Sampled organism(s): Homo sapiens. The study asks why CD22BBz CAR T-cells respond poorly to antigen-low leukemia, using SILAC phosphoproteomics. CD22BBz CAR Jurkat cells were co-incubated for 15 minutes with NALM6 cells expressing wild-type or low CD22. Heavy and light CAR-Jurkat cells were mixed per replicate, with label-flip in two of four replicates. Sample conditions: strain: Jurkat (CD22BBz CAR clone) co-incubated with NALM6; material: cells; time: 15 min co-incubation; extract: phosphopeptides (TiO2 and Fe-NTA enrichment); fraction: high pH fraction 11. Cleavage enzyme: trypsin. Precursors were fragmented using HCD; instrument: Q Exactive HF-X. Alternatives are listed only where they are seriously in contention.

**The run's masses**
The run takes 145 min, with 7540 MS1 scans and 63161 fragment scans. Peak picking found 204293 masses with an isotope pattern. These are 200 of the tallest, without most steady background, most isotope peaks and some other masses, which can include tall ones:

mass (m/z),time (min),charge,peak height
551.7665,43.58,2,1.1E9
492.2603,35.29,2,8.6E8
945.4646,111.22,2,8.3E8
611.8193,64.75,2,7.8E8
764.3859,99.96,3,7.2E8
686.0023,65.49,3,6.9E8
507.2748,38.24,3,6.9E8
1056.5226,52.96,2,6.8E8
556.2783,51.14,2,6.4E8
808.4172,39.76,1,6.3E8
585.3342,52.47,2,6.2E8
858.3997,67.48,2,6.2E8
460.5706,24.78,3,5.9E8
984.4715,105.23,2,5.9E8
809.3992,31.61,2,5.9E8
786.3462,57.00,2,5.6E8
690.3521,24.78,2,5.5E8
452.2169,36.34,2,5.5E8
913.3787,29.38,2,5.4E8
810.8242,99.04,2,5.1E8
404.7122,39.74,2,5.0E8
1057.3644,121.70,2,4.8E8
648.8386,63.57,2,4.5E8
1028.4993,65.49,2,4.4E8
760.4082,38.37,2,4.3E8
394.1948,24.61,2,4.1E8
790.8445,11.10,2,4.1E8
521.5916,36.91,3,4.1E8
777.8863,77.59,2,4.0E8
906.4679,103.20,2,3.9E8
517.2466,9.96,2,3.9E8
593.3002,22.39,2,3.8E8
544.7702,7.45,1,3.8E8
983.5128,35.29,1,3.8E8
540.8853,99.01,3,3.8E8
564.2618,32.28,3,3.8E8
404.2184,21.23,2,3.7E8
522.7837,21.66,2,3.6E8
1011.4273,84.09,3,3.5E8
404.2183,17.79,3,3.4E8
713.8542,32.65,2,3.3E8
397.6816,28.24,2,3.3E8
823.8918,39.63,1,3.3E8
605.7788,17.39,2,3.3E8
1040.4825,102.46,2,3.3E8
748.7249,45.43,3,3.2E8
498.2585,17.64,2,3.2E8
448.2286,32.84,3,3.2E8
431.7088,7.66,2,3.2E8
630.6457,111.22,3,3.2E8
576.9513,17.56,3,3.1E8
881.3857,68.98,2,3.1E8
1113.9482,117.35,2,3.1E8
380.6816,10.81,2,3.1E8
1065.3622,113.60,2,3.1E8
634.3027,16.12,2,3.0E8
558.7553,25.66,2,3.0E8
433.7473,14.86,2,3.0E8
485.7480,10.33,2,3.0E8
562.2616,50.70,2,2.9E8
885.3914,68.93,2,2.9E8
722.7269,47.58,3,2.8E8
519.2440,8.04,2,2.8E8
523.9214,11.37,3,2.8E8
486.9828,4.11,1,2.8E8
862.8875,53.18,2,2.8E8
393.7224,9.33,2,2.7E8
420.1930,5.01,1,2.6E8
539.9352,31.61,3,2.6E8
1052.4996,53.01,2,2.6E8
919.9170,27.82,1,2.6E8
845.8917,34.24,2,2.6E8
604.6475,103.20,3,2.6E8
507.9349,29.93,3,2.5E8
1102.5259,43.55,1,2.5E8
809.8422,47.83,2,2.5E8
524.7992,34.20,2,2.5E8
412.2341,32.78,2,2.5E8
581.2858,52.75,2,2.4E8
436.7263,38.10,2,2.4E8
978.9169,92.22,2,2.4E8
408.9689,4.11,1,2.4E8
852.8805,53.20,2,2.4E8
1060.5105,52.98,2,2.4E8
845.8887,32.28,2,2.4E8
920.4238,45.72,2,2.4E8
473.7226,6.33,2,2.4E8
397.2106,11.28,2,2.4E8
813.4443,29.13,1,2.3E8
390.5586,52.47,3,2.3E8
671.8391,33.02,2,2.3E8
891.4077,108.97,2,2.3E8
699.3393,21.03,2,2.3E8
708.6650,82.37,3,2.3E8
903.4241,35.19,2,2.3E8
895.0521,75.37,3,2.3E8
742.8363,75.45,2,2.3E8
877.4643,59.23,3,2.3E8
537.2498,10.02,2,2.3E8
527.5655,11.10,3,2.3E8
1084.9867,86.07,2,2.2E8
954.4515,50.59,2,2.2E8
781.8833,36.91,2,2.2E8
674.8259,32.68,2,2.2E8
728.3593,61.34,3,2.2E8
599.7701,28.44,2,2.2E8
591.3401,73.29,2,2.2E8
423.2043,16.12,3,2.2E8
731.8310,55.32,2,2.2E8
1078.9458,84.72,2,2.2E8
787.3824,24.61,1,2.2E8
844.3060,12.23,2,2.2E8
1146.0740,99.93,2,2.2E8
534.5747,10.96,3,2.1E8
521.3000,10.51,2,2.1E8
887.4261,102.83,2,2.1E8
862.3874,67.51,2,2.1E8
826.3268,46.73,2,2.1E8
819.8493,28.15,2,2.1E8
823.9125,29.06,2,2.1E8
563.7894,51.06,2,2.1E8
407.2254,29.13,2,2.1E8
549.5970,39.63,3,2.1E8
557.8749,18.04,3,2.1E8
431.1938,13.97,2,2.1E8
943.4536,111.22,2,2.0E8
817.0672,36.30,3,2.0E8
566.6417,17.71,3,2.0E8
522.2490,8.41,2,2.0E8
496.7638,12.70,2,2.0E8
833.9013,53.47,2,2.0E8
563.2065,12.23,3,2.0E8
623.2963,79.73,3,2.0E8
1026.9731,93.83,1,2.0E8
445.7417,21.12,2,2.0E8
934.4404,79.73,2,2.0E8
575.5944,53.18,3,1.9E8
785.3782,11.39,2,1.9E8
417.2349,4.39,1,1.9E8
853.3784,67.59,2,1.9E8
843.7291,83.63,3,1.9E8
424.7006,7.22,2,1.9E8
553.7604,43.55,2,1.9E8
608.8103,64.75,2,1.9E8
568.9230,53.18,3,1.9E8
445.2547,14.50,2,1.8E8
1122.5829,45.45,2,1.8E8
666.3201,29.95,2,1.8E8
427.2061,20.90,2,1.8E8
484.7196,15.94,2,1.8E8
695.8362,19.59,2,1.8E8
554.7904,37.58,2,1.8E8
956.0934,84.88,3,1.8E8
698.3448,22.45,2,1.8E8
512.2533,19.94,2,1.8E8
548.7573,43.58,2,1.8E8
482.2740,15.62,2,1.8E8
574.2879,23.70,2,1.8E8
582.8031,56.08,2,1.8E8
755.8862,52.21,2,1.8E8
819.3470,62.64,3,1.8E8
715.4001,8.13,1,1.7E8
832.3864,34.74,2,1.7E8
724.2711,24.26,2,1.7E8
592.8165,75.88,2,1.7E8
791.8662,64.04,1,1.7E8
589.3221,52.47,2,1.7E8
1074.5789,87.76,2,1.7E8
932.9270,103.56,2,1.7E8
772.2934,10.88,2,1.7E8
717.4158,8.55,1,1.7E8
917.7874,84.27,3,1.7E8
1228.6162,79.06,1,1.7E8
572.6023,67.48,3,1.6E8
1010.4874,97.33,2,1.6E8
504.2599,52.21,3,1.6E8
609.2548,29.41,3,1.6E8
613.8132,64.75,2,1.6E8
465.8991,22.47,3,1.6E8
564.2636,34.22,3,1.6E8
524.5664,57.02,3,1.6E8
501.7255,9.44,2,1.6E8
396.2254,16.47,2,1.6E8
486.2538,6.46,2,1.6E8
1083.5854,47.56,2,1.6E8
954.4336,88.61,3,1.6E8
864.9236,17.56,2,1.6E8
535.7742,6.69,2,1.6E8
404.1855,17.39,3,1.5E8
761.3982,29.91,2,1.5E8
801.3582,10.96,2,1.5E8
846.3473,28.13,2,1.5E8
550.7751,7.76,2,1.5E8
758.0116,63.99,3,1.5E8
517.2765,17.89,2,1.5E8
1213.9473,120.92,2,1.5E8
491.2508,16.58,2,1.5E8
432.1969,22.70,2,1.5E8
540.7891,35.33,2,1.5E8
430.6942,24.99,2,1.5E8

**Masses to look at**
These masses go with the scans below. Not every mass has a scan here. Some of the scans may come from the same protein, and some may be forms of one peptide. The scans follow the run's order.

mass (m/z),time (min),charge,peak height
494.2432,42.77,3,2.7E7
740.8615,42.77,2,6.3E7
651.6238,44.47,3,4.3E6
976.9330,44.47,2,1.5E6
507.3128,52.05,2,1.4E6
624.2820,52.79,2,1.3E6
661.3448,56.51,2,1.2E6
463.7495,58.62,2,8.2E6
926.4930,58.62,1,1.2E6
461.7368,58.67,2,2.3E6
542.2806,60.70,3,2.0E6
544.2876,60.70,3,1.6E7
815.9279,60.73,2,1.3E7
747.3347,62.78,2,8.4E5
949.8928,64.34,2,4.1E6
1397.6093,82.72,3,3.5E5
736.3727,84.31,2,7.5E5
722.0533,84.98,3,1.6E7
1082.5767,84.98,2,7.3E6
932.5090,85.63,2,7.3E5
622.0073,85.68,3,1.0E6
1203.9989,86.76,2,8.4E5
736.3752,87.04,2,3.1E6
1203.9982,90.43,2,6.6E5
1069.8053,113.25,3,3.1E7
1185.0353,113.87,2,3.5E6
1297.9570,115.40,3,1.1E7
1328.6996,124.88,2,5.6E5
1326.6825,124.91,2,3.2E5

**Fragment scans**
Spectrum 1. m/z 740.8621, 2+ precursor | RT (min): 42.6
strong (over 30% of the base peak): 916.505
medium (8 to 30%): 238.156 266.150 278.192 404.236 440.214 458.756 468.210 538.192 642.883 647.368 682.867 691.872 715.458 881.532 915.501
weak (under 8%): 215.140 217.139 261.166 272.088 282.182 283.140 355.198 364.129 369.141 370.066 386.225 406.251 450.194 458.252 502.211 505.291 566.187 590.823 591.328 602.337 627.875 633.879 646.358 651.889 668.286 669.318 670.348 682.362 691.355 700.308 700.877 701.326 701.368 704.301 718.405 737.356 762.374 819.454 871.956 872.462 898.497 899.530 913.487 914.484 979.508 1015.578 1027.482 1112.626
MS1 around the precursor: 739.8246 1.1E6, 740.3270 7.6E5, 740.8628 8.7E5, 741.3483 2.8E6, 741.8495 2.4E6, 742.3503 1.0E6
Best match: AR[+6.0201]ST[+79.9663]PS[+79.9663]PVLQPR[+6.0201] - 0.60 / AR[+6.0201]S[+79.9663]TPS[+79.9663]PVLQPR[+6.0201] - 0.15
Fragment assignments for the leading candidate:
217.139	b2-NH3
261.166	y2-NH3
278.192	y2
364.129	S[+79.9663]PV internal
404.236	b4-H3PO4
406.251	y3
502.211	b4
668.286	b6-H3PO4
691.872	prec-H3PO4^2
715.458	y6
881.532	y8-H3PO4
979.508	y8

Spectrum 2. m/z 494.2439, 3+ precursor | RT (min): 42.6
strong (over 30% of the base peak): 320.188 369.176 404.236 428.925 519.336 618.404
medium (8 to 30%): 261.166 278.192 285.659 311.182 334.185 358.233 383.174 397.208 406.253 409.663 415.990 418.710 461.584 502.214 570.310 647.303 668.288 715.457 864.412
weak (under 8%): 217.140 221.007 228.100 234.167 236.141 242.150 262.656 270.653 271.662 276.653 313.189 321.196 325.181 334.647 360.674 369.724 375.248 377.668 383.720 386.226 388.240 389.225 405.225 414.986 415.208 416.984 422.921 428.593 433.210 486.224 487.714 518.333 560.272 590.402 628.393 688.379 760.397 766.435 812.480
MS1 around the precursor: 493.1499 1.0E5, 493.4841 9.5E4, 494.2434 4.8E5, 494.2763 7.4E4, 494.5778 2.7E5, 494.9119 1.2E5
Best match: AR[+6.0201]ST[+79.9663]PS[+79.9663]PVLQPR[+6.0201] - 0.85 / AR[+6.0201]S[+79.9663]TPS[+79.9663]PVLQPR[+6.0201] - 0.10
Fragment assignments for the leading candidate:
217.140	b2-NH3
234.167	b2
242.150	LQ internal
261.166	y2-NH3
278.192	y2
321.196	b3
334.647	b6-H3PO4^2
358.233	y6^2
383.174	b7-H3PO4^2
388.240	y3-H2O
389.225	y3-NH3
404.236	b4-H3PO4
406.253	y3
461.584	prec-H3PO4^3
502.214	b4
519.336	y4
618.404	y5
668.288	b6-H3PO4
715.457	y6
864.412	b8-H3PO4

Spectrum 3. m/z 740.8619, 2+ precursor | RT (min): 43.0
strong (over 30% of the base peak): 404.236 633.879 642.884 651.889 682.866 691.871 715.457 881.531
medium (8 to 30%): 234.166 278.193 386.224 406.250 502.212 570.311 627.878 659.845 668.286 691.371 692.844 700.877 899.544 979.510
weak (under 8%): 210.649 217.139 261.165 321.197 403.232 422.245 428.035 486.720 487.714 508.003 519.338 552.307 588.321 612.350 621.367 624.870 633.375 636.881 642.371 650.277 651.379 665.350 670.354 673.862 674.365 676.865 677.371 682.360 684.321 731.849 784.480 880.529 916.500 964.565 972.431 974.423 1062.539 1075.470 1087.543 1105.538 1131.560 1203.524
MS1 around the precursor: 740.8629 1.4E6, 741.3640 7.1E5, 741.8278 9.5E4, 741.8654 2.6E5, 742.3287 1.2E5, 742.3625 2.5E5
The same neutral mass as scan 2, at another charge and at about the same time. The peaks in common include scan 2's b2, b3, b4, y2, y3, y4 and y6.
Best match: AR[+6.0201]ST[+79.9663]PS[+79.9663]PVLQPR[+6.0201] - 0.98
Fragment assignments:
217.139	b2-NH3
234.166	b2
261.165	y2-NH3
278.193	y2
321.197	b3
404.236	b4-H3PO4
406.250	y3
502.212	b4
519.338	y4
668.286	b6-H3PO4
691.871	prec-H3PO4^2
715.457	y6
731.849	prec-H2O^2
784.480	y7-H3PO4
881.531	y8-H3PO4
979.510	y8
1062.539	y9-H3PO4
1075.470	b9
1203.524	b10

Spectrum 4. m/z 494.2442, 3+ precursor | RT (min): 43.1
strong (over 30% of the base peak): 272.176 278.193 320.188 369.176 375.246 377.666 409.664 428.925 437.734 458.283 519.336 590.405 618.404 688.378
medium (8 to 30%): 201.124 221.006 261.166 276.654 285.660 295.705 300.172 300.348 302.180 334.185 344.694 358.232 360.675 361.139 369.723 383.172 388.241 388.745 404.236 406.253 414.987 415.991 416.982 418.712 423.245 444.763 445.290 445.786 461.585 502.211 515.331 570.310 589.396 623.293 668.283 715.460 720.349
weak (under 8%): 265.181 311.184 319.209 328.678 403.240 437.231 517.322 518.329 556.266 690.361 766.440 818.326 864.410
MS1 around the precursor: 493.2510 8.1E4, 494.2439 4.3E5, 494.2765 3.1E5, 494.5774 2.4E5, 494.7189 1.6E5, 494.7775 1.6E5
The same precursor as scan 2 and at about the same time. The peaks in common include scan 2's b4, y2, y3, y4, y5, y6 and y6^2.
Best match: AR[+6.0201]ST[+79.9663]PS[+79.9663]PVLQPR[+6.0201] - 0.55 / AR[+6.0201]S[+79.9663]TPS[+79.9663]PVLQPR[+6.0201] - 0.40
Fragment assignments for the leading candidate:
261.166	y2-NH3
278.193	y2
358.232	y6^2
383.172	b7-H3PO4^2
388.241	y3-H2O
404.236	b4-H3PO4
406.253	y3
461.585	prec-H3PO4^3
502.211	b4
519.336	y4
618.404	y5
668.283	b6-H3PO4
715.460	y6
864.410	b8-H3PO4

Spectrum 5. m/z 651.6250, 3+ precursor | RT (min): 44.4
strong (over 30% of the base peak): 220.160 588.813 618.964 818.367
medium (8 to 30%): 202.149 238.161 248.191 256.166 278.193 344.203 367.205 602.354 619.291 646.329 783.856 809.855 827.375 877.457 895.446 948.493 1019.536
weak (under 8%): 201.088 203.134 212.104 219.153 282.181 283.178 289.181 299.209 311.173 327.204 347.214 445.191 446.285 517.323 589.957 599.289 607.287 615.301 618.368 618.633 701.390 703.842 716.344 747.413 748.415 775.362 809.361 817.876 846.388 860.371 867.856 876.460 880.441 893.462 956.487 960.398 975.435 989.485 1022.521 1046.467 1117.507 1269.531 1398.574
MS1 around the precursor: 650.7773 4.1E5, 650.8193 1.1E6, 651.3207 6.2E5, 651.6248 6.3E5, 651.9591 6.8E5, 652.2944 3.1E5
Best match: SK[+4.0251]S[+79.9663]C[+57.0215]DDGLNTFR[+6.0201]DEGR[+6.0201] - 0.85
Fragment assignments:
202.149	b2-H2O
203.134	b2-NH3
220.160	b2
238.161	y2
289.181	b3-H3PO4
367.205	y3
588.813	y10^2
618.964	prec-H3PO4^3
646.329	y11^2
703.842	y12^2
783.856	y13^2
809.361	b14-H3PO4^2
809.855	b14-H3PO4^2 M+1
818.367	y14-H3PO4^2
989.485	y8-NH3

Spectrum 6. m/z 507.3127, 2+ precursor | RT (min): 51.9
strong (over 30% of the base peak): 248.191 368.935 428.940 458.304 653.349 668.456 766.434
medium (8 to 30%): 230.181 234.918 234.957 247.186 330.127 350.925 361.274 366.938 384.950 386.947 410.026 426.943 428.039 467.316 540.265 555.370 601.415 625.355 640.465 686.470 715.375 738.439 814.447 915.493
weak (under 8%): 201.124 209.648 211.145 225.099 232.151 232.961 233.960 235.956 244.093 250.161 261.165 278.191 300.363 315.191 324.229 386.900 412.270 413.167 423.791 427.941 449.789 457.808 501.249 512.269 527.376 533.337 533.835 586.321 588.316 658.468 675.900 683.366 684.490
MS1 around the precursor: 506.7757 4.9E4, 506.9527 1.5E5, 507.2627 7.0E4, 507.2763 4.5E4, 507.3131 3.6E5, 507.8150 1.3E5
Best match: R[+6.0201]S[+79.9663]PILLPK[+4.0251] - 0.99
Fragment assignments:
230.181	y2-H2O
232.151	b2-H3PO4
248.191	y2
278.191	b5-H3PO4^2
324.229	PIL internal
330.127	b2
361.274	y3
512.269	a4
540.265	b4
555.370	b5-H3PO4
625.355	a5
653.349	b5
668.456	b6-H3PO4
738.439	a6
766.434	b6

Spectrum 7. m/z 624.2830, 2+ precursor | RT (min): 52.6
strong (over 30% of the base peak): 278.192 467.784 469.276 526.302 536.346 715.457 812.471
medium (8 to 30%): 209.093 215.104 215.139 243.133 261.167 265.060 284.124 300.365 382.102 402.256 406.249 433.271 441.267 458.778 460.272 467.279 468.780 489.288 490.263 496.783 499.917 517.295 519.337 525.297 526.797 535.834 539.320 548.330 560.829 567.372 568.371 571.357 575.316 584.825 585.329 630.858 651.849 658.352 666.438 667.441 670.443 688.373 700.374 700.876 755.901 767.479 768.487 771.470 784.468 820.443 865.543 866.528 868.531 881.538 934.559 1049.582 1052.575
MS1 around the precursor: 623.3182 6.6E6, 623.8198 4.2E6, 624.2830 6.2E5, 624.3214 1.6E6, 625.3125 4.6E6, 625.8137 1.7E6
Best match: ST[+79.9663]PS[+79.9663]PVLQPR[+6.0201] - 0.45 / S[+79.9663]TPS[+79.9663]PVLQPR[+6.0201] - 0.25
Fragment assignments for the leading candidate:
261.167	y2-NH3
278.192	y2
406.249	y3
441.267	y8-H3PO4^2
490.263	y8^2
519.337	y4
715.457	y6
784.468	y7-H3PO4
881.538	y8-H3PO4

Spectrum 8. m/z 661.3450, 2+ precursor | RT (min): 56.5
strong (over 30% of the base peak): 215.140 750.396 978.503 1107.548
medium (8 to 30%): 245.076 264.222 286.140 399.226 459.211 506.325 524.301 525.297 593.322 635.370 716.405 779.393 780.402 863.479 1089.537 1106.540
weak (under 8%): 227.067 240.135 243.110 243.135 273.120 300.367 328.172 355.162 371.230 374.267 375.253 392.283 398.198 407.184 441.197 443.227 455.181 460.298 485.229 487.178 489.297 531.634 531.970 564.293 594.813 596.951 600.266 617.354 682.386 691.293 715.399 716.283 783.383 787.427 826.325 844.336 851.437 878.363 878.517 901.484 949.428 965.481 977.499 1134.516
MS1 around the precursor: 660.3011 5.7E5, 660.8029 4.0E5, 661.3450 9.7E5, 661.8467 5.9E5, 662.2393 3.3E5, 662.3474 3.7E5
Best match: TIEDLDENQLK[+4.0251] - 0.99
Fragment assignments:
215.140	b2
227.067	ED-H2O internal
243.110	NQ internal
243.135	IE internal
245.076	ED internal
264.222	y2
375.253	y3-NH3
392.283	y3
441.197	b4-H2O
459.211	b4
487.178	DENQ internal
489.297	y4-NH3
506.325	y4
617.354	y5-H2O
635.370	y5
750.396	y6
863.479	y7
978.503	y8
1089.537	y9-H2O
1107.548	y9

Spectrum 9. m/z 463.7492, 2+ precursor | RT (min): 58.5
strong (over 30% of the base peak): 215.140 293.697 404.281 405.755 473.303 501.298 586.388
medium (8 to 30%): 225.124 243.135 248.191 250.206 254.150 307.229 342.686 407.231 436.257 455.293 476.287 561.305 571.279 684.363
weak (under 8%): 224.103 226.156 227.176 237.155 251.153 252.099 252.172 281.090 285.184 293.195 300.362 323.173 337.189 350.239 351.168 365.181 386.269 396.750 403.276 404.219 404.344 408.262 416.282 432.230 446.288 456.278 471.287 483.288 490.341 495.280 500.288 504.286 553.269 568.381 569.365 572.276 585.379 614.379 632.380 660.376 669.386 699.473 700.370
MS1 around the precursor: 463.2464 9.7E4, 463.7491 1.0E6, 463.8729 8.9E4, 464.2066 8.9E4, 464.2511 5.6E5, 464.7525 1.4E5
Best match: ELLS[+79.9663]PGVK[+4.0251] - 0.99
Fragment assignments:
215.140	a2
225.124	b2-H2O
227.176	LL internal
237.155	y5-H3PO4^2
243.135	b2
250.206	y2
254.150	PGV internal
281.090	LS[+79.9663] internal
293.697	y6-H3PO4^2
307.229	y3
342.686	y6^2
350.239	y7-H3PO4^2
386.269	y4-H2O
404.281	y4
473.303	y5-H3PO4
553.269	y5-H2O
571.279	y5
586.388	y6-H3PO4
684.363	y6
699.473	y7-H3PO4

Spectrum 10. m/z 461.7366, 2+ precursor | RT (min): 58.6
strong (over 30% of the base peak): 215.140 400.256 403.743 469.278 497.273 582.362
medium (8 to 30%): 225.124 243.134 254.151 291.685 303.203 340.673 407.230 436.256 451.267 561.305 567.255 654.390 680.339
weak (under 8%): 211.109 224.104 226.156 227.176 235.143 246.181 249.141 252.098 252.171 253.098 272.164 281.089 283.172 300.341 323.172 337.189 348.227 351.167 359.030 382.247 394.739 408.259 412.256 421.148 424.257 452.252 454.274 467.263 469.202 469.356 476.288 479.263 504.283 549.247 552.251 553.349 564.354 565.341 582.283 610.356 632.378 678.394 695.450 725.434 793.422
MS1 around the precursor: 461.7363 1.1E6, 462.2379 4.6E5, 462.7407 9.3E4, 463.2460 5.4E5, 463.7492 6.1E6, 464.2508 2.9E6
Against scan 9, the neutral mass is about 4.03 Da lighter. Shared peaks include scan 9's b2. Moved by the same mass: scan 9's y2 to 246.181, y3 to 303.203, y4 to 400.256, y5 to 567.255, y6 to 680.339.
Best match: ELLS[+79.9663]PGVK - 0.99
Fragment assignments:
215.140	a2
225.124	b2-H2O
227.176	LL internal
235.143	y5-H3PO4^2
243.134	b2
246.181	y2
254.151	PGV internal
281.089	LS[+79.9663] internal
291.685	y6-H3PO4^2
303.203	y3
340.673	y6^2
348.227	y7-H3PO4^2
382.247	y4-H2O
400.256	y4
421.148	S[+79.9663]PGV internal
469.278	y5-H3PO4
549.247	y5-H2O
567.255	y5
582.362	y6-H3PO4
680.339	y6
695.450	y7-H3PO4
793.422	y7

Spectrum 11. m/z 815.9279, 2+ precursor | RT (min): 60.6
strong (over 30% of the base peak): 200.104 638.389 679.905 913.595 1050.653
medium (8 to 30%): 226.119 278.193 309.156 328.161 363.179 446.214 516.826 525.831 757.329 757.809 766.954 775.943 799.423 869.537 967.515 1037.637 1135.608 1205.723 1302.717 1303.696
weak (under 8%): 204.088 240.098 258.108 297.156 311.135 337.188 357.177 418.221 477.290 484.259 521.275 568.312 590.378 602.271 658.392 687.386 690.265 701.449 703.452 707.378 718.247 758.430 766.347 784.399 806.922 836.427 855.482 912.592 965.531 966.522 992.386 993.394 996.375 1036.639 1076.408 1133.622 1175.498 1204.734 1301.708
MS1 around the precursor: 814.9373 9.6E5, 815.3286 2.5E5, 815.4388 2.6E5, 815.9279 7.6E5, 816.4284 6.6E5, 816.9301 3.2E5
Best match: SST[+79.9663]PQHPLLLAQPR[+6.0201] - 0.85 / S[+79.9663]STPQHPLLLAQPR[+6.0201] - 0.10
Fragment assignments for the leading candidate:
258.108	b3-H3PO4
278.193	y2
297.156	AQP internal
363.179	PQH internal
477.290	y4
525.831	y9^2
590.378	y5
638.389	y11^2
679.905	y12-H3PO4^2
703.452	y6
806.922	prec-H2O^2
913.595	y8
1050.653	y9

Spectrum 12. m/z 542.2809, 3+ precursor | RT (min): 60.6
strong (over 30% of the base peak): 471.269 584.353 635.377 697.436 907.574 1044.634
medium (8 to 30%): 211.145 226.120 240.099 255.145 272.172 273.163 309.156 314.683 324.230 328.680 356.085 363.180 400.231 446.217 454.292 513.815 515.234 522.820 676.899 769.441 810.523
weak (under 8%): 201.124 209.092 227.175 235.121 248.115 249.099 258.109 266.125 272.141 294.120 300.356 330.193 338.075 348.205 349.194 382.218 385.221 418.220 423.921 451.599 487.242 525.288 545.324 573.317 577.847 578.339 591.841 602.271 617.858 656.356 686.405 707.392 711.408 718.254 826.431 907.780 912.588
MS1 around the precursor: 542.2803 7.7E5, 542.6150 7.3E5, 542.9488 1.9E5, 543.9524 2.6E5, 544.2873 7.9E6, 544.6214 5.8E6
Against scan 11, this peptide measures about 6.02 Da lighter. Moved by the same mass: that scan's y2 to 272.172, y4 to 471.269, y5 to 584.353, y6 to 697.436, y8 to 907.574.
Best match: SST[+79.9663]PQHPLLLAQPR - 0.80 / S[+79.9663]STPQHPLLLAQPR - 0.10 / SS[+79.9663]TPQHPLLLAQPR - 0.05
Fragment assignments for the leading candidate:
211.145	PL internal
226.120	PQ internal
227.175	LL internal
235.121	HP internal
255.145	y2-NH3
258.109	b3-H3PO4
266.125	QH internal
272.172	y2
324.230	PLL internal
338.075	b3-H2O
348.205	HPL internal
356.085	b3
363.180	PQH internal
382.218	y3-H2O
400.231	y3
423.921	y11^3
454.292	y8^2
471.269	y4
522.820	y9^2
573.317	PQHPL internal
578.339	y10-NH3^2
584.353	y5
635.377	y11^2
676.899	y12-H3PO4^2
686.405	PQHPLL internal
697.436	y6
718.254	b6
810.523	y7
907.574	y8
1044.634	y9

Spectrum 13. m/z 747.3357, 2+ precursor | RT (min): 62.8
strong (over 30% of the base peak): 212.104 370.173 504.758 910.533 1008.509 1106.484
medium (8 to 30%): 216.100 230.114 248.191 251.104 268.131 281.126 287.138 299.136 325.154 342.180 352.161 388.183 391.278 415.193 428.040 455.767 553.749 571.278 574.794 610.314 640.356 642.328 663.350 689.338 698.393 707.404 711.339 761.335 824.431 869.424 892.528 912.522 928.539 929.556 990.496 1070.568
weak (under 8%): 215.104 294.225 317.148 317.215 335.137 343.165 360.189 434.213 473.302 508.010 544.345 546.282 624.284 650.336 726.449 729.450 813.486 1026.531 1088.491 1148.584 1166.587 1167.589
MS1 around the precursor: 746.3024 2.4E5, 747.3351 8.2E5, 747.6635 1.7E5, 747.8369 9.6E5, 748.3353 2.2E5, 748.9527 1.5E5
Best match: ASAGTPSLS[+79.9663]AGVS[+79.9663]PK[+4.0251] - 0.90 / ASAGTPS[+79.9663]LSAGVS[+79.9663]PK[+4.0251] - 0.05
Fragment assignments for the leading candidate:
212.104	b3-H2O
216.100	SAG internal
230.114	b3
248.191	y2
287.138	b4
317.148	SAGT internal
317.215	y3-H3PO4
343.165	GTPS internal
360.189	a5
370.173	b5-H2O
388.183	b5
415.193	y3
473.302	y5-H3PO4
504.758	y10-H3PO4^2
544.345	y6-H3PO4
553.749	y10^2
571.278	y5
642.328	y6
711.339	y7-H3PO4
824.431	y8-H3PO4
1008.509	y10-H3PO4
1088.491	y10-H2O
1106.484	y10
1166.587	y12-H3PO4
1167.589	y12-H3PO4 M+1

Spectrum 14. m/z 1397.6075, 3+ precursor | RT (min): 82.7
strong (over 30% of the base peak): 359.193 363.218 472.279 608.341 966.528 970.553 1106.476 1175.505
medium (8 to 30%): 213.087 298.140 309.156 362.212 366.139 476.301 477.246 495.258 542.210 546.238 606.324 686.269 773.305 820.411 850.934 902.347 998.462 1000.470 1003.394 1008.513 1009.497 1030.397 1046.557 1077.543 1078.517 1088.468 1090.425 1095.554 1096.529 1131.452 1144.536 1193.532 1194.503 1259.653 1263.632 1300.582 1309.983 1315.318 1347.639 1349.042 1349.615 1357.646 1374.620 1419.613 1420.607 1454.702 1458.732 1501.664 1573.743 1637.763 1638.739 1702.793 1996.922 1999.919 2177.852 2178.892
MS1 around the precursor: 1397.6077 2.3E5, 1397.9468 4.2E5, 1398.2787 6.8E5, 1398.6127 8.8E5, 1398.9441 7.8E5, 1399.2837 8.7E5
Best match: APT[+79.9663]PVSASSEVSPESQEDSETPAEEDSGSEQPPNSVLPDK - 0.60 / APTPVS[+79.9663]ASSEVSPESQEDSETPAEEDSGSEQPPNSVLPDK - 0.15 / APTPVSASS[+79.9663]EVSPESQEDSETPAEEDSGSEQPPNSVLPDK - 0.05
Fragment assignments for the leading candidate:
298.140	PAE internal
309.156	PPN internal
359.193	y3
472.279	y4
495.258	PPNSV internal
542.210	PAEED internal
546.238	b5
606.324	b7-H3PO4
608.341	PPNSVL internal
686.269	PESQED internal
966.528	y9
998.462	y19^2
1008.513	b11-H3PO4
1077.543	y10-NH3
1088.468	b11-H2O
1106.476	b11
1175.505	b12-H2O
1193.532	b12
1419.613	b14
1420.607	b14 M+1
1454.702	y14
2177.852	b21-H2O
2178.892	b21-NH3

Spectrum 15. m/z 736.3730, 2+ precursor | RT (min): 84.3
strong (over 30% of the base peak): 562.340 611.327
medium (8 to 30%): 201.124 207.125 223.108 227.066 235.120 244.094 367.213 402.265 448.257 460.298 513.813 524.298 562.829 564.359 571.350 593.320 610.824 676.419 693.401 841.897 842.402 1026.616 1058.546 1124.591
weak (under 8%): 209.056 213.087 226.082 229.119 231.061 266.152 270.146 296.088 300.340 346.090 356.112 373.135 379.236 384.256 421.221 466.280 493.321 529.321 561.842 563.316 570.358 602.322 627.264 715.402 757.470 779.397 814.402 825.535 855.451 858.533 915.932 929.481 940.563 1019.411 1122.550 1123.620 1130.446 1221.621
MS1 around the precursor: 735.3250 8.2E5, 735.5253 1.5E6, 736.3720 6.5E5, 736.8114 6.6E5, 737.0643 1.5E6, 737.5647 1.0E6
Best match: YSPPAIS[+79.9663]PLVSEK[+4.0251] - 0.99
Fragment assignments:
223.108	a2
266.152	PPA internal
367.213	y3
379.236	PPAI internal
466.280	y4
513.813	y10-H3PO4^2
562.340	y5-NH3
602.322	y11-H2O^2
611.327	y11^2
676.419	y6
858.533	y8-H3PO4
1026.616	y10-H3PO4
1124.591	y10

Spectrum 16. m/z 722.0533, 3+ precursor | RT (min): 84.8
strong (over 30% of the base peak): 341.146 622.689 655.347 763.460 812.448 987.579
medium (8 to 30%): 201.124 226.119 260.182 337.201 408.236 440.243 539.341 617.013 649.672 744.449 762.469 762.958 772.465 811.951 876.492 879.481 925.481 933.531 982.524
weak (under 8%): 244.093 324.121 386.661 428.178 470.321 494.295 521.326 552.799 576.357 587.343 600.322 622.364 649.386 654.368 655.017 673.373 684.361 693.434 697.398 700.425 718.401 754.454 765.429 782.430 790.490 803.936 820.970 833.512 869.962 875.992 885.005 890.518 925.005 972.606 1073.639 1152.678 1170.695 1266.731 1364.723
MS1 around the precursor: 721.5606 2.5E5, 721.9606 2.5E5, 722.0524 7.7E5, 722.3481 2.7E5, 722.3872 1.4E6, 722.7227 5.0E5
Best match: LSPQDPR[+6.0201]PLS[+79.9663]PGALQLAGEK[+4.0251] - 0.99
Fragment assignments:
201.124	b2
226.119	PQ internal
244.093	QD internal
260.182	PR[+6.0201] internal
337.201	y3
341.146	PQD internal
408.236	y4
428.178	SPQD internal
440.243	b8-H2O^2
470.321	PR[+6.0201]PL internal
494.295	y10^2
521.326	y5
600.322	PQDPR[+6.0201] internal
649.386	y6
655.347	y18^3
684.361	y19^3
744.449	y7-H2O
762.469	y7
763.460	y15-H3PO4^2
782.430	b7-H2O
803.936	y15-NH3^2
812.448	y15^2
820.970	y16-H3PO4^2
833.512	y8
869.962	y16^2
879.481	b8-H2O
885.005	y17-H3PO4^2
890.518	y9
925.481	y17-NH3^2
933.531	y18-H3PO4^2
982.524	y18^2
987.579	y10
1266.731	y13-H3PO4
1364.723	y13

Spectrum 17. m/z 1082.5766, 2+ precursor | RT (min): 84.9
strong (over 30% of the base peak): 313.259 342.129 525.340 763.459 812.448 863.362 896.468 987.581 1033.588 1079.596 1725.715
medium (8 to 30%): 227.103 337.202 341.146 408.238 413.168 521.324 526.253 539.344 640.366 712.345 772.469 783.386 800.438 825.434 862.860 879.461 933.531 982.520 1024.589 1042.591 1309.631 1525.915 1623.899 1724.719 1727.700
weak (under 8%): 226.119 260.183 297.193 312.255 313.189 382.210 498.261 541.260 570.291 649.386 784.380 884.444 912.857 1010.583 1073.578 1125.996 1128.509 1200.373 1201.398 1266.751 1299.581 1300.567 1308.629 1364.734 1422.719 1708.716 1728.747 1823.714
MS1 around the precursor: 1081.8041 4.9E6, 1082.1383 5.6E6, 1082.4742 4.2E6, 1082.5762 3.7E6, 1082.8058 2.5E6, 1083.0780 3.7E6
Same neutral mass as scan 16, at another charge and at about the same time. Recurring here: that scan's y3, y4, y5, y6, y10, y13, y15^2 and y18^2.
Best match: LSPQDPR[+6.0201]PLS[+79.9663]PGALQLAGEK[+4.0251] - 0.90
Fragment assignments:
226.119	PQ internal
260.183	PR[+6.0201] internal
313.189	ALQ internal
337.202	y3
341.146	PQD internal
408.238	y4
521.324	y5
541.260	b5
649.386	y6
763.459	y15-H3PO4^2
800.438	b7
812.448	y15^2
933.531	y18-H3PO4^2
982.520	y18^2
987.581	y10
1010.583	b9
1033.588	prec-H3PO4^2
1073.578	prec-H2O^2
1079.596	b10-H3PO4
1266.751	y13-H3PO4
1364.734	y13
1525.915	y15-H3PO4
1623.899	y15

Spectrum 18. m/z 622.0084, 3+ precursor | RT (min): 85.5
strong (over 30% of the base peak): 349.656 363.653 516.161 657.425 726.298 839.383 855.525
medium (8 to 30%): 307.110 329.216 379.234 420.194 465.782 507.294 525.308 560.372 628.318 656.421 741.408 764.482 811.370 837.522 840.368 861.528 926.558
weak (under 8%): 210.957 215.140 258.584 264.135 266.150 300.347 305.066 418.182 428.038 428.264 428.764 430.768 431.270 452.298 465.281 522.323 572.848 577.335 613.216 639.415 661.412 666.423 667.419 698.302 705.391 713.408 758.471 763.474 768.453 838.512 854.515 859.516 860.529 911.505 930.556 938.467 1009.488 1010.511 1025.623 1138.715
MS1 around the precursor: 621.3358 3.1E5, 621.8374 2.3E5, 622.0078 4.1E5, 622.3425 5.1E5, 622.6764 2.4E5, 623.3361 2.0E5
Best match: HS[+79.9663]PNPLLVAPTPPALQK[+4.0251] - 0.99
Fragment assignments:
258.584	b4^2
266.150	PPA internal
305.066	b2
307.110	b5^2
329.216	y6^2
363.653	b6^2
379.234	PPAL internal
418.182	b4-H3PO4
420.194	b7^2
428.264	y8^2
428.764	y8^2 M+1
507.294	PPALQ internal
516.161	b4
560.372	y5
577.335	PTPPAL internal
613.216	b5
628.318	b6-H3PO4
657.425	y6
698.302	a6
726.298	b6
741.408	b7-H3PO4
758.471	y7
837.522	y8-H2O
839.383	b7
855.525	y8
911.505	b9-H3PO4
926.558	y9
1009.488	b9
1025.623	y10
1138.715	y11

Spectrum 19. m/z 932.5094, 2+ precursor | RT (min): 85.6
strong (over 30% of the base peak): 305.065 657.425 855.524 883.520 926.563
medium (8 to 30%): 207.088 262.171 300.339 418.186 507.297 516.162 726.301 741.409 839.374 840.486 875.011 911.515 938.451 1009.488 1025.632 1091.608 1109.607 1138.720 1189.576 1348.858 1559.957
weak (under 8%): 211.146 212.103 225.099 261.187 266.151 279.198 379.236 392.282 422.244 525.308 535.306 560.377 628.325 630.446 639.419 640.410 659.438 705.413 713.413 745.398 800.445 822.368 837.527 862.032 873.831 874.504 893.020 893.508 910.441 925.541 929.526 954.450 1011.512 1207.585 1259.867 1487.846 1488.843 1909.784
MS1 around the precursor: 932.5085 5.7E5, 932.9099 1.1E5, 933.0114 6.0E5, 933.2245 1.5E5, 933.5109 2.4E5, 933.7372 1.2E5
The same neutral mass as scan 18, in a different charge state and at about the same time. Recurring here: that scan's b7, b9, y5, y6, y8, y9, y10 and y11.
Best match: HS[+79.9663]PNPLLVAPTPPALQK[+4.0251] - 0.99
Fragment assignments:
207.088	b2-H3PO4
211.146	PL internal
212.103	PN internal
261.187	y2-H2O
262.171	y2-NH3
266.151	PPA internal
279.198	y2
305.065	b2
379.236	PPAL internal
392.282	y3
418.186	b4-H3PO4
422.244	PNPL internal
507.297	PPALQ internal
516.162	b4
560.377	y5
628.325	b6-H3PO4
657.425	y6
726.301	b6
741.409	b7-H3PO4
822.368	b7-NH3
837.527	y8-H2O
839.374	b7
840.486	b8-H3PO4
855.524	y8
883.520	prec-H3PO4^2
911.515	b9-H3PO4
926.563	y9
938.451	b8
1009.488	b9
1025.632	y10
1109.607	b11-H3PO4
1138.720	y11
1189.576	b11-H2O
1207.585	b11
1348.858	y13
1487.846	b15-H3PO4
1488.843	b15-H3PO4 M+1
1559.957	y15

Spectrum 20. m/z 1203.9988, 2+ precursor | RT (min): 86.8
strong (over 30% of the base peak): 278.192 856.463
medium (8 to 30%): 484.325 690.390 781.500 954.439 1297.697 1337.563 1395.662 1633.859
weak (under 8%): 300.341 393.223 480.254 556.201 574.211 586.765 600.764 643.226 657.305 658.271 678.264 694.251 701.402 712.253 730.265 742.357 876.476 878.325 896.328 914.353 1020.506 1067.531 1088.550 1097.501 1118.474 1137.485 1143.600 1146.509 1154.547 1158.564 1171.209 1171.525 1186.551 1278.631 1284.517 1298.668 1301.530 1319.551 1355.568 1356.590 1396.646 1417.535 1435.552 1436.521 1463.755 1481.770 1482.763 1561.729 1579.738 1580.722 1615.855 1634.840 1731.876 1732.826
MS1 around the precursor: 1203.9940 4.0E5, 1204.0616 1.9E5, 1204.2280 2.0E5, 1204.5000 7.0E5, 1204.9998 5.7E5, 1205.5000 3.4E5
Best match: ADGGTGDSS[+79.9663]PSPGSSLPS[+79.9663]PLSDPR[+6.0201] - 0.75 / ADGGTGDS[+79.9663]SPSPGSSLPS[+79.9663]PLSDPR[+6.0201] - 0.10
Fragment assignments for the leading candidate:
278.192	y2
393.223	y3
480.254	y4
556.201	b7-H2O
574.211	b7
643.226	b8-H2O
690.390	y6
730.265	b9-H3PO4
856.463	y8-H3PO4
914.353	b11-H3PO4
954.439	y8
1067.531	y9
1143.600	y11-H3PO4
1154.547	y10
1297.697	y13-H3PO4
1355.568	b16-H3PO4
1395.662	y13
1435.552	b16-H2O
1481.770	y15-H3PO4
1482.763	y15-H3PO4 M+1
1561.729	y15-H2O
1579.738	y15

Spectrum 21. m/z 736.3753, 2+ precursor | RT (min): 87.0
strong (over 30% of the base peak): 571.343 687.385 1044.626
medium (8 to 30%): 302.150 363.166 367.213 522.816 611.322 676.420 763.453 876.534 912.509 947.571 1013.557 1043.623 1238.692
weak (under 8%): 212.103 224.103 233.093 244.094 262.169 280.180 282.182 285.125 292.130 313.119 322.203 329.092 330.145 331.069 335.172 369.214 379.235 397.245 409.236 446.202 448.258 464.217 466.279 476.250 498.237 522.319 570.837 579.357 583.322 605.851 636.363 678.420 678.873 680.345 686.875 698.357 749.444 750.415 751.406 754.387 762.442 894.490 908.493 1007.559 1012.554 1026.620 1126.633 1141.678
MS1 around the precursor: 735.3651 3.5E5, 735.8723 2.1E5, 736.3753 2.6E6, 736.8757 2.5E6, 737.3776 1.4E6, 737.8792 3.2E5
Same precursor as scan 15, but 3 min later. A modification may sit on another residue here, which would move the fragments between the two sites. The peaks in common include scan 15's y3, y4 and y6.
Best match: YS[+79.9663]PPAISPLVSEK[+4.0251] - 0.99
Fragment assignments:
233.093	b2-H3PO4
262.169	y2-H2O
280.180	y2
282.182	PAI internal
330.145	b3-H3PO4
331.069	b2
367.213	y3
369.214	PAIS internal
379.235	PPAI internal
397.245	SPLV internal
466.279	y4
498.237	b5-H3PO4
522.816	y10^2
571.343	y11^2
605.851	y12-H3PO4^2
611.322	b6-H3PO4
676.420	y6
687.385	prec-H3PO4^2
698.357	b7-H3PO4
763.453	y7
876.534	y8
908.493	b9-H3PO4
947.571	y9
1007.559	b10-H3PO4
1026.620	y10-H2O
1044.626	y10
1141.678	y11

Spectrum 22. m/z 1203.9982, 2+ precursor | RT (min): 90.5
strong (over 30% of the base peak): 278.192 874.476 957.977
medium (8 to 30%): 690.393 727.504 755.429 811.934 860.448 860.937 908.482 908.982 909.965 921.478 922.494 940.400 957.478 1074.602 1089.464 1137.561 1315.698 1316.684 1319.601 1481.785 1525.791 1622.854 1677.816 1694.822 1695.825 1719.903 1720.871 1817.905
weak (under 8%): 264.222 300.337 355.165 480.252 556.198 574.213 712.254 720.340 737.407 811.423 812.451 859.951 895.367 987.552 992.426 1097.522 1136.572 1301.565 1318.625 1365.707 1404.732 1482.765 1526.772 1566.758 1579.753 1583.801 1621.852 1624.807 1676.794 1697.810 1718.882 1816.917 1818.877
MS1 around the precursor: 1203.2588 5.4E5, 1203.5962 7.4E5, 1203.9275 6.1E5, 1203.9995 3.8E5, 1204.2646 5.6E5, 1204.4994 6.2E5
Best match: ADGGTGDSS[+79.9663]PS[+79.9663]PGSSLPSPLSDPR[+6.0201] - 0.65 / ADGGTGDS[+79.9663]SPS[+79.9663]PGSSLPSPLSDPR[+6.0201] - 0.20
Fragment assignments for the leading candidate:
278.192	y2
480.252	y4
556.198	b7-H2O
574.213	b7
690.393	y6
874.476	y8
987.552	y9
1074.602	y10
1315.698	y13
1481.785	y15-H3PO4
1579.753	y15

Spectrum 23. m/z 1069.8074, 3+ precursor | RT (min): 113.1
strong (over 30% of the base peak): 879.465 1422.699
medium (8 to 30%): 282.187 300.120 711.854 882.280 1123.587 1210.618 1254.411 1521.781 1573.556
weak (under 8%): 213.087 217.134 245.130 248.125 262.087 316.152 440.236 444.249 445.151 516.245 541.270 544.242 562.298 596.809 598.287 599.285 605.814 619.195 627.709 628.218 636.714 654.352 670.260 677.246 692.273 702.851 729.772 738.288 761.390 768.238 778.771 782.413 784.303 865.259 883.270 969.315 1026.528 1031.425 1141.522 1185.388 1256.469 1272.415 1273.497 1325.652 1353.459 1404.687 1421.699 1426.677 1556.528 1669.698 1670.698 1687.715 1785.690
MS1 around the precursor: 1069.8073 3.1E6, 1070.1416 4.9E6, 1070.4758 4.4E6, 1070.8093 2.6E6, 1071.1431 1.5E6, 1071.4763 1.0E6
Best match: TC[+57.0215]NS[+79.9663]PQNSTDSVSDIVPDSPFPGALGSDTR[+6.0201] - 0.98
Fragment assignments:
213.087	PD internal
217.134	PF-CO internal
245.130	PF internal
262.087	b2
282.187	y2
300.120	PDS internal
316.152	SDI internal
440.236	y9^2
445.151	b4-H3PO4
541.270	y5
544.242	PDSPF internal
562.298	y11^2
596.809	y12-H2O^2
605.814	y12^2
654.352	y6
670.260	b6-H3PO4
702.851	y14-H2O^2
711.854	y14^2
761.390	y15^2
768.238	b6
782.413	y8
784.303	b7-H3PO4
865.259	b7-NH3
879.465	y9
882.280	b7
969.315	b8
1026.528	y10
1123.587	y11
1185.388	b10
1210.618	y12
1254.411	b11-H2O
1272.415	b11
1325.652	y13
1404.687	y14-H2O
1422.699	y14
1521.781	y15
1556.528	b14-NH3
1573.556	b14
1687.715	b16-H3PO4
1785.690	b16

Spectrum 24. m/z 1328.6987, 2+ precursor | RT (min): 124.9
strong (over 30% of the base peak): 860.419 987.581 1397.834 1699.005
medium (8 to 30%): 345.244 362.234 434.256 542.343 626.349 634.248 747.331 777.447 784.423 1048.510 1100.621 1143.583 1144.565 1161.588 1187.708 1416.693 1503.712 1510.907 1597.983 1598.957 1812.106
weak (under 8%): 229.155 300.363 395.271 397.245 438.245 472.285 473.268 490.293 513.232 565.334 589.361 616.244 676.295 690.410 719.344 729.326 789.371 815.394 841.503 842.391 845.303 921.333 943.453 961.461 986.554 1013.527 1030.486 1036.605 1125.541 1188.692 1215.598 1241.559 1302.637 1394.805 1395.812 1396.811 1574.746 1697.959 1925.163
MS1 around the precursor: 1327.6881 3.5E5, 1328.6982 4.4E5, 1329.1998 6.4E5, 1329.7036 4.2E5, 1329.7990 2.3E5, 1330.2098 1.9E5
Best match: AYGSS[+79.9663]GELITSLPISIPLSTVQPNK[+4.0251] - 0.50 / AYGS[+79.9663]SGELITSLPISIPLSTVQPNK[+4.0251] - 0.45
Fragment assignments for the leading candidate:
362.234	y3
472.285	y4-H2O
473.268	y4-NH3
490.293	y4
589.361	y5
626.349	PLSTVQ internal
634.248	b7-H3PO4
690.410	y6
747.331	b8-H3PO4
777.447	y7
845.303	b8
860.419	b9-H3PO4
961.461	b10-H3PO4
987.581	y9
1161.588	b12-H3PO4
1187.708	y11
1241.559	b12-H2O
1397.834	y13
1510.907	y14
1699.005	y16
1925.163	y18

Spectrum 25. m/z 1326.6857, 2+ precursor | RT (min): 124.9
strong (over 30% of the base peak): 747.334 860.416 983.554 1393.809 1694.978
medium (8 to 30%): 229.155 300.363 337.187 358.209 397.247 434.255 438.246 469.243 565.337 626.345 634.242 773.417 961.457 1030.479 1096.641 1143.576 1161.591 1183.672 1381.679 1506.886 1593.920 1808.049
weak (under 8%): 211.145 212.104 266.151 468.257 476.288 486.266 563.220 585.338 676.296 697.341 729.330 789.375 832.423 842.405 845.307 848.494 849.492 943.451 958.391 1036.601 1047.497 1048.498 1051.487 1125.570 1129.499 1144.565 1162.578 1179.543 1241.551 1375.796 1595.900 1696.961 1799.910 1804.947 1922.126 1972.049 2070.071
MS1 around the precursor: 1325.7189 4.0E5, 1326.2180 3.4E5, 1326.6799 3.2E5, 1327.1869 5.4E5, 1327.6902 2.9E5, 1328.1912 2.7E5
Best match: AYGSS[+79.9663]GELITSLPISIPLSTVQPNK - 0.50 / AYGS[+79.9663]SGELITSLPISIPLSTVQPNK - 0.50
Fragment assignments for the leading candidate:
211.145	LP internal
212.104	PN internal
358.209	y3
468.257	y4-H2O
469.243	y4-NH3
486.266	y4
585.338	y5
634.242	b7-H3PO4
747.334	b8-H3PO4
773.417	y7
845.307	b8
860.416	b9-H3PO4
958.391	b9
961.457	b10-H3PO4
983.554	y9
1048.498	b11-H3PO4
1096.641	y10
1161.591	b12-H3PO4
1183.672	y11
1241.551	b12-H2O
1375.796	y13-H2O
1393.809	y13
1506.886	y14
1593.920	y15
1694.978	y16
1808.049	y17

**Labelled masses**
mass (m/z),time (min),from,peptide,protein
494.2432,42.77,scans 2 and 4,AR[+6.0201]ST[+79.9663]PS[+79.9663]PVLQPR[+6.0201] (site uncertain),DOT1L
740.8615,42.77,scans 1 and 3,AR[+6.0201]ST[+79.9663]PS[+79.9663]PVLQPR[+6.0201],DOT1L
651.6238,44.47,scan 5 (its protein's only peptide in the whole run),SK[+4.0251]S[+79.9663]C[+57.0215]DDGLNTFR[+6.0201]DEGR[+6.0201],ARHGAP23 (rests on one peptide)
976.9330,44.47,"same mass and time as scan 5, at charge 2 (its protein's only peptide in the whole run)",SK[+4.0251]S[+79.9663]C[+57.0215]DDGLNTFR[+6.0201]DEGR[+6.0201],ARHGAP23 (rests on one peptide)
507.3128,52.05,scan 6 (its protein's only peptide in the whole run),R[+6.0201]S[+79.9663]PILLPK[+4.0251],BICD2 (rests on one peptide)
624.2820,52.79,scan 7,ST[+79.9663]PS[+79.9663]PVLQPR[+6.0201] (only a guess),"DOT1L, if the peptide is right"
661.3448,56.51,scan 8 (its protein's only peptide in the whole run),TIEDLDENQLK[+4.0251],ARMT1 (rests on one peptide)
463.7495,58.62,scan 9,ELLS[+79.9663]PGVK[+4.0251],USP10
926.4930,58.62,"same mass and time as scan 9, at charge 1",ELLS[+79.9663]PGVK[+4.0251],USP10
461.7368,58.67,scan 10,ELLS[+79.9663]PGVK,USP10
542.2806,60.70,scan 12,SST[+79.9663]PQHPLLLAQPR (site uncertain),DOT1L
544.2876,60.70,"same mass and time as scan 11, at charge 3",SST[+79.9663]PQHPLLLAQPR[+6.0201] (site uncertain),DOT1L
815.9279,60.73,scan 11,SST[+79.9663]PQHPLLLAQPR[+6.0201] (site uncertain),DOT1L
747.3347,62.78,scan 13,ASAGTPSLS[+79.9663]AGVS[+79.9663]PK[+4.0251] (site uncertain),DOT1L
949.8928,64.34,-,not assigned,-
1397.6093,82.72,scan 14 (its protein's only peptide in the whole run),APT[+79.9663]PVSASSEVSPESQEDSETPAEEDSGSEQPPNSVLPDK (uncertain),"PLEKHO2, if the peptide is right (rests on one peptide)"
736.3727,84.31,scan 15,YSPPAIS[+79.9663]PLVSEK[+4.0251],USP10
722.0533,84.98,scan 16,LSPQDPR[+6.0201]PLS[+79.9663]PGALQLAGEK[+4.0251],DOT1L
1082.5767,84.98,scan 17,LSPQDPR[+6.0201]PLS[+79.9663]PGALQLAGEK[+4.0251],DOT1L
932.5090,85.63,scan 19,HS[+79.9663]PNPLLVAPTPPALQK[+4.0251],DOT1L
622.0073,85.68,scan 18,HS[+79.9663]PNPLLVAPTPPALQK[+4.0251],DOT1L
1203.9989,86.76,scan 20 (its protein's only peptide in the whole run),ADGGTGDSS[+79.9663]PSPGSSLPS[+79.9663]PLSDPR[+6.0201] (site uncertain),BICD2 (rests on one peptide)
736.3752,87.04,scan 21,YS[+79.9663]PPAISPLVSEK[+4.0251],USP10
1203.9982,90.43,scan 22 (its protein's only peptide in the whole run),ADGGTGDSS[+79.9663]PS[+79.9663]PGSSLPSPLSDPR[+6.0201] (site uncertain),BICD2 (rests on one peptide)
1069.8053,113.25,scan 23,TC[+57.0215]NS[+79.9663]PQNSTDSVSDIVPDSPFPGALGSDTR[+6.0201],USP10
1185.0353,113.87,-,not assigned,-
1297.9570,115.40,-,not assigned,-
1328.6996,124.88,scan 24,AYGSS[+79.9663]GELITSLPISIPLSTVQPNK[+4.0251] (site uncertain),DOT1L
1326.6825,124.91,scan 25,AYGSS[+79.9663]GELITSLPISIPLSTVQPNK (site uncertain),DOT1L

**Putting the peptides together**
- Scans 2, 3, 4, 11, 12, 13, 16, 17, 18, 19, 24 and 25: 6 peptides of Histone-lysine N-methyltransferase, H3 lysine-79 specific (DOT1L, Q8TEK3). These scans cover residues 470-486, 825-844, 854-878, 897-908, 982-995 and 1092-1106 of its 1537 residues. Scans 1 and 7 may belong here too.
- Scans 6, 20 and 22: 2 peptides of Protein bicaudal D homolog 2 (BICD2, Q8TD16). These scans cover residues 581-588 and 598-621 of its 824 residues.
- Scans 9, 10, 15, 21 and 23: 3 peptides of Ubiquitin carboxyl-terminal hydrolase 10 (USP10, Q14694). These scans cover residues 208-237, 364-376 and 715-722 of its 798 residues.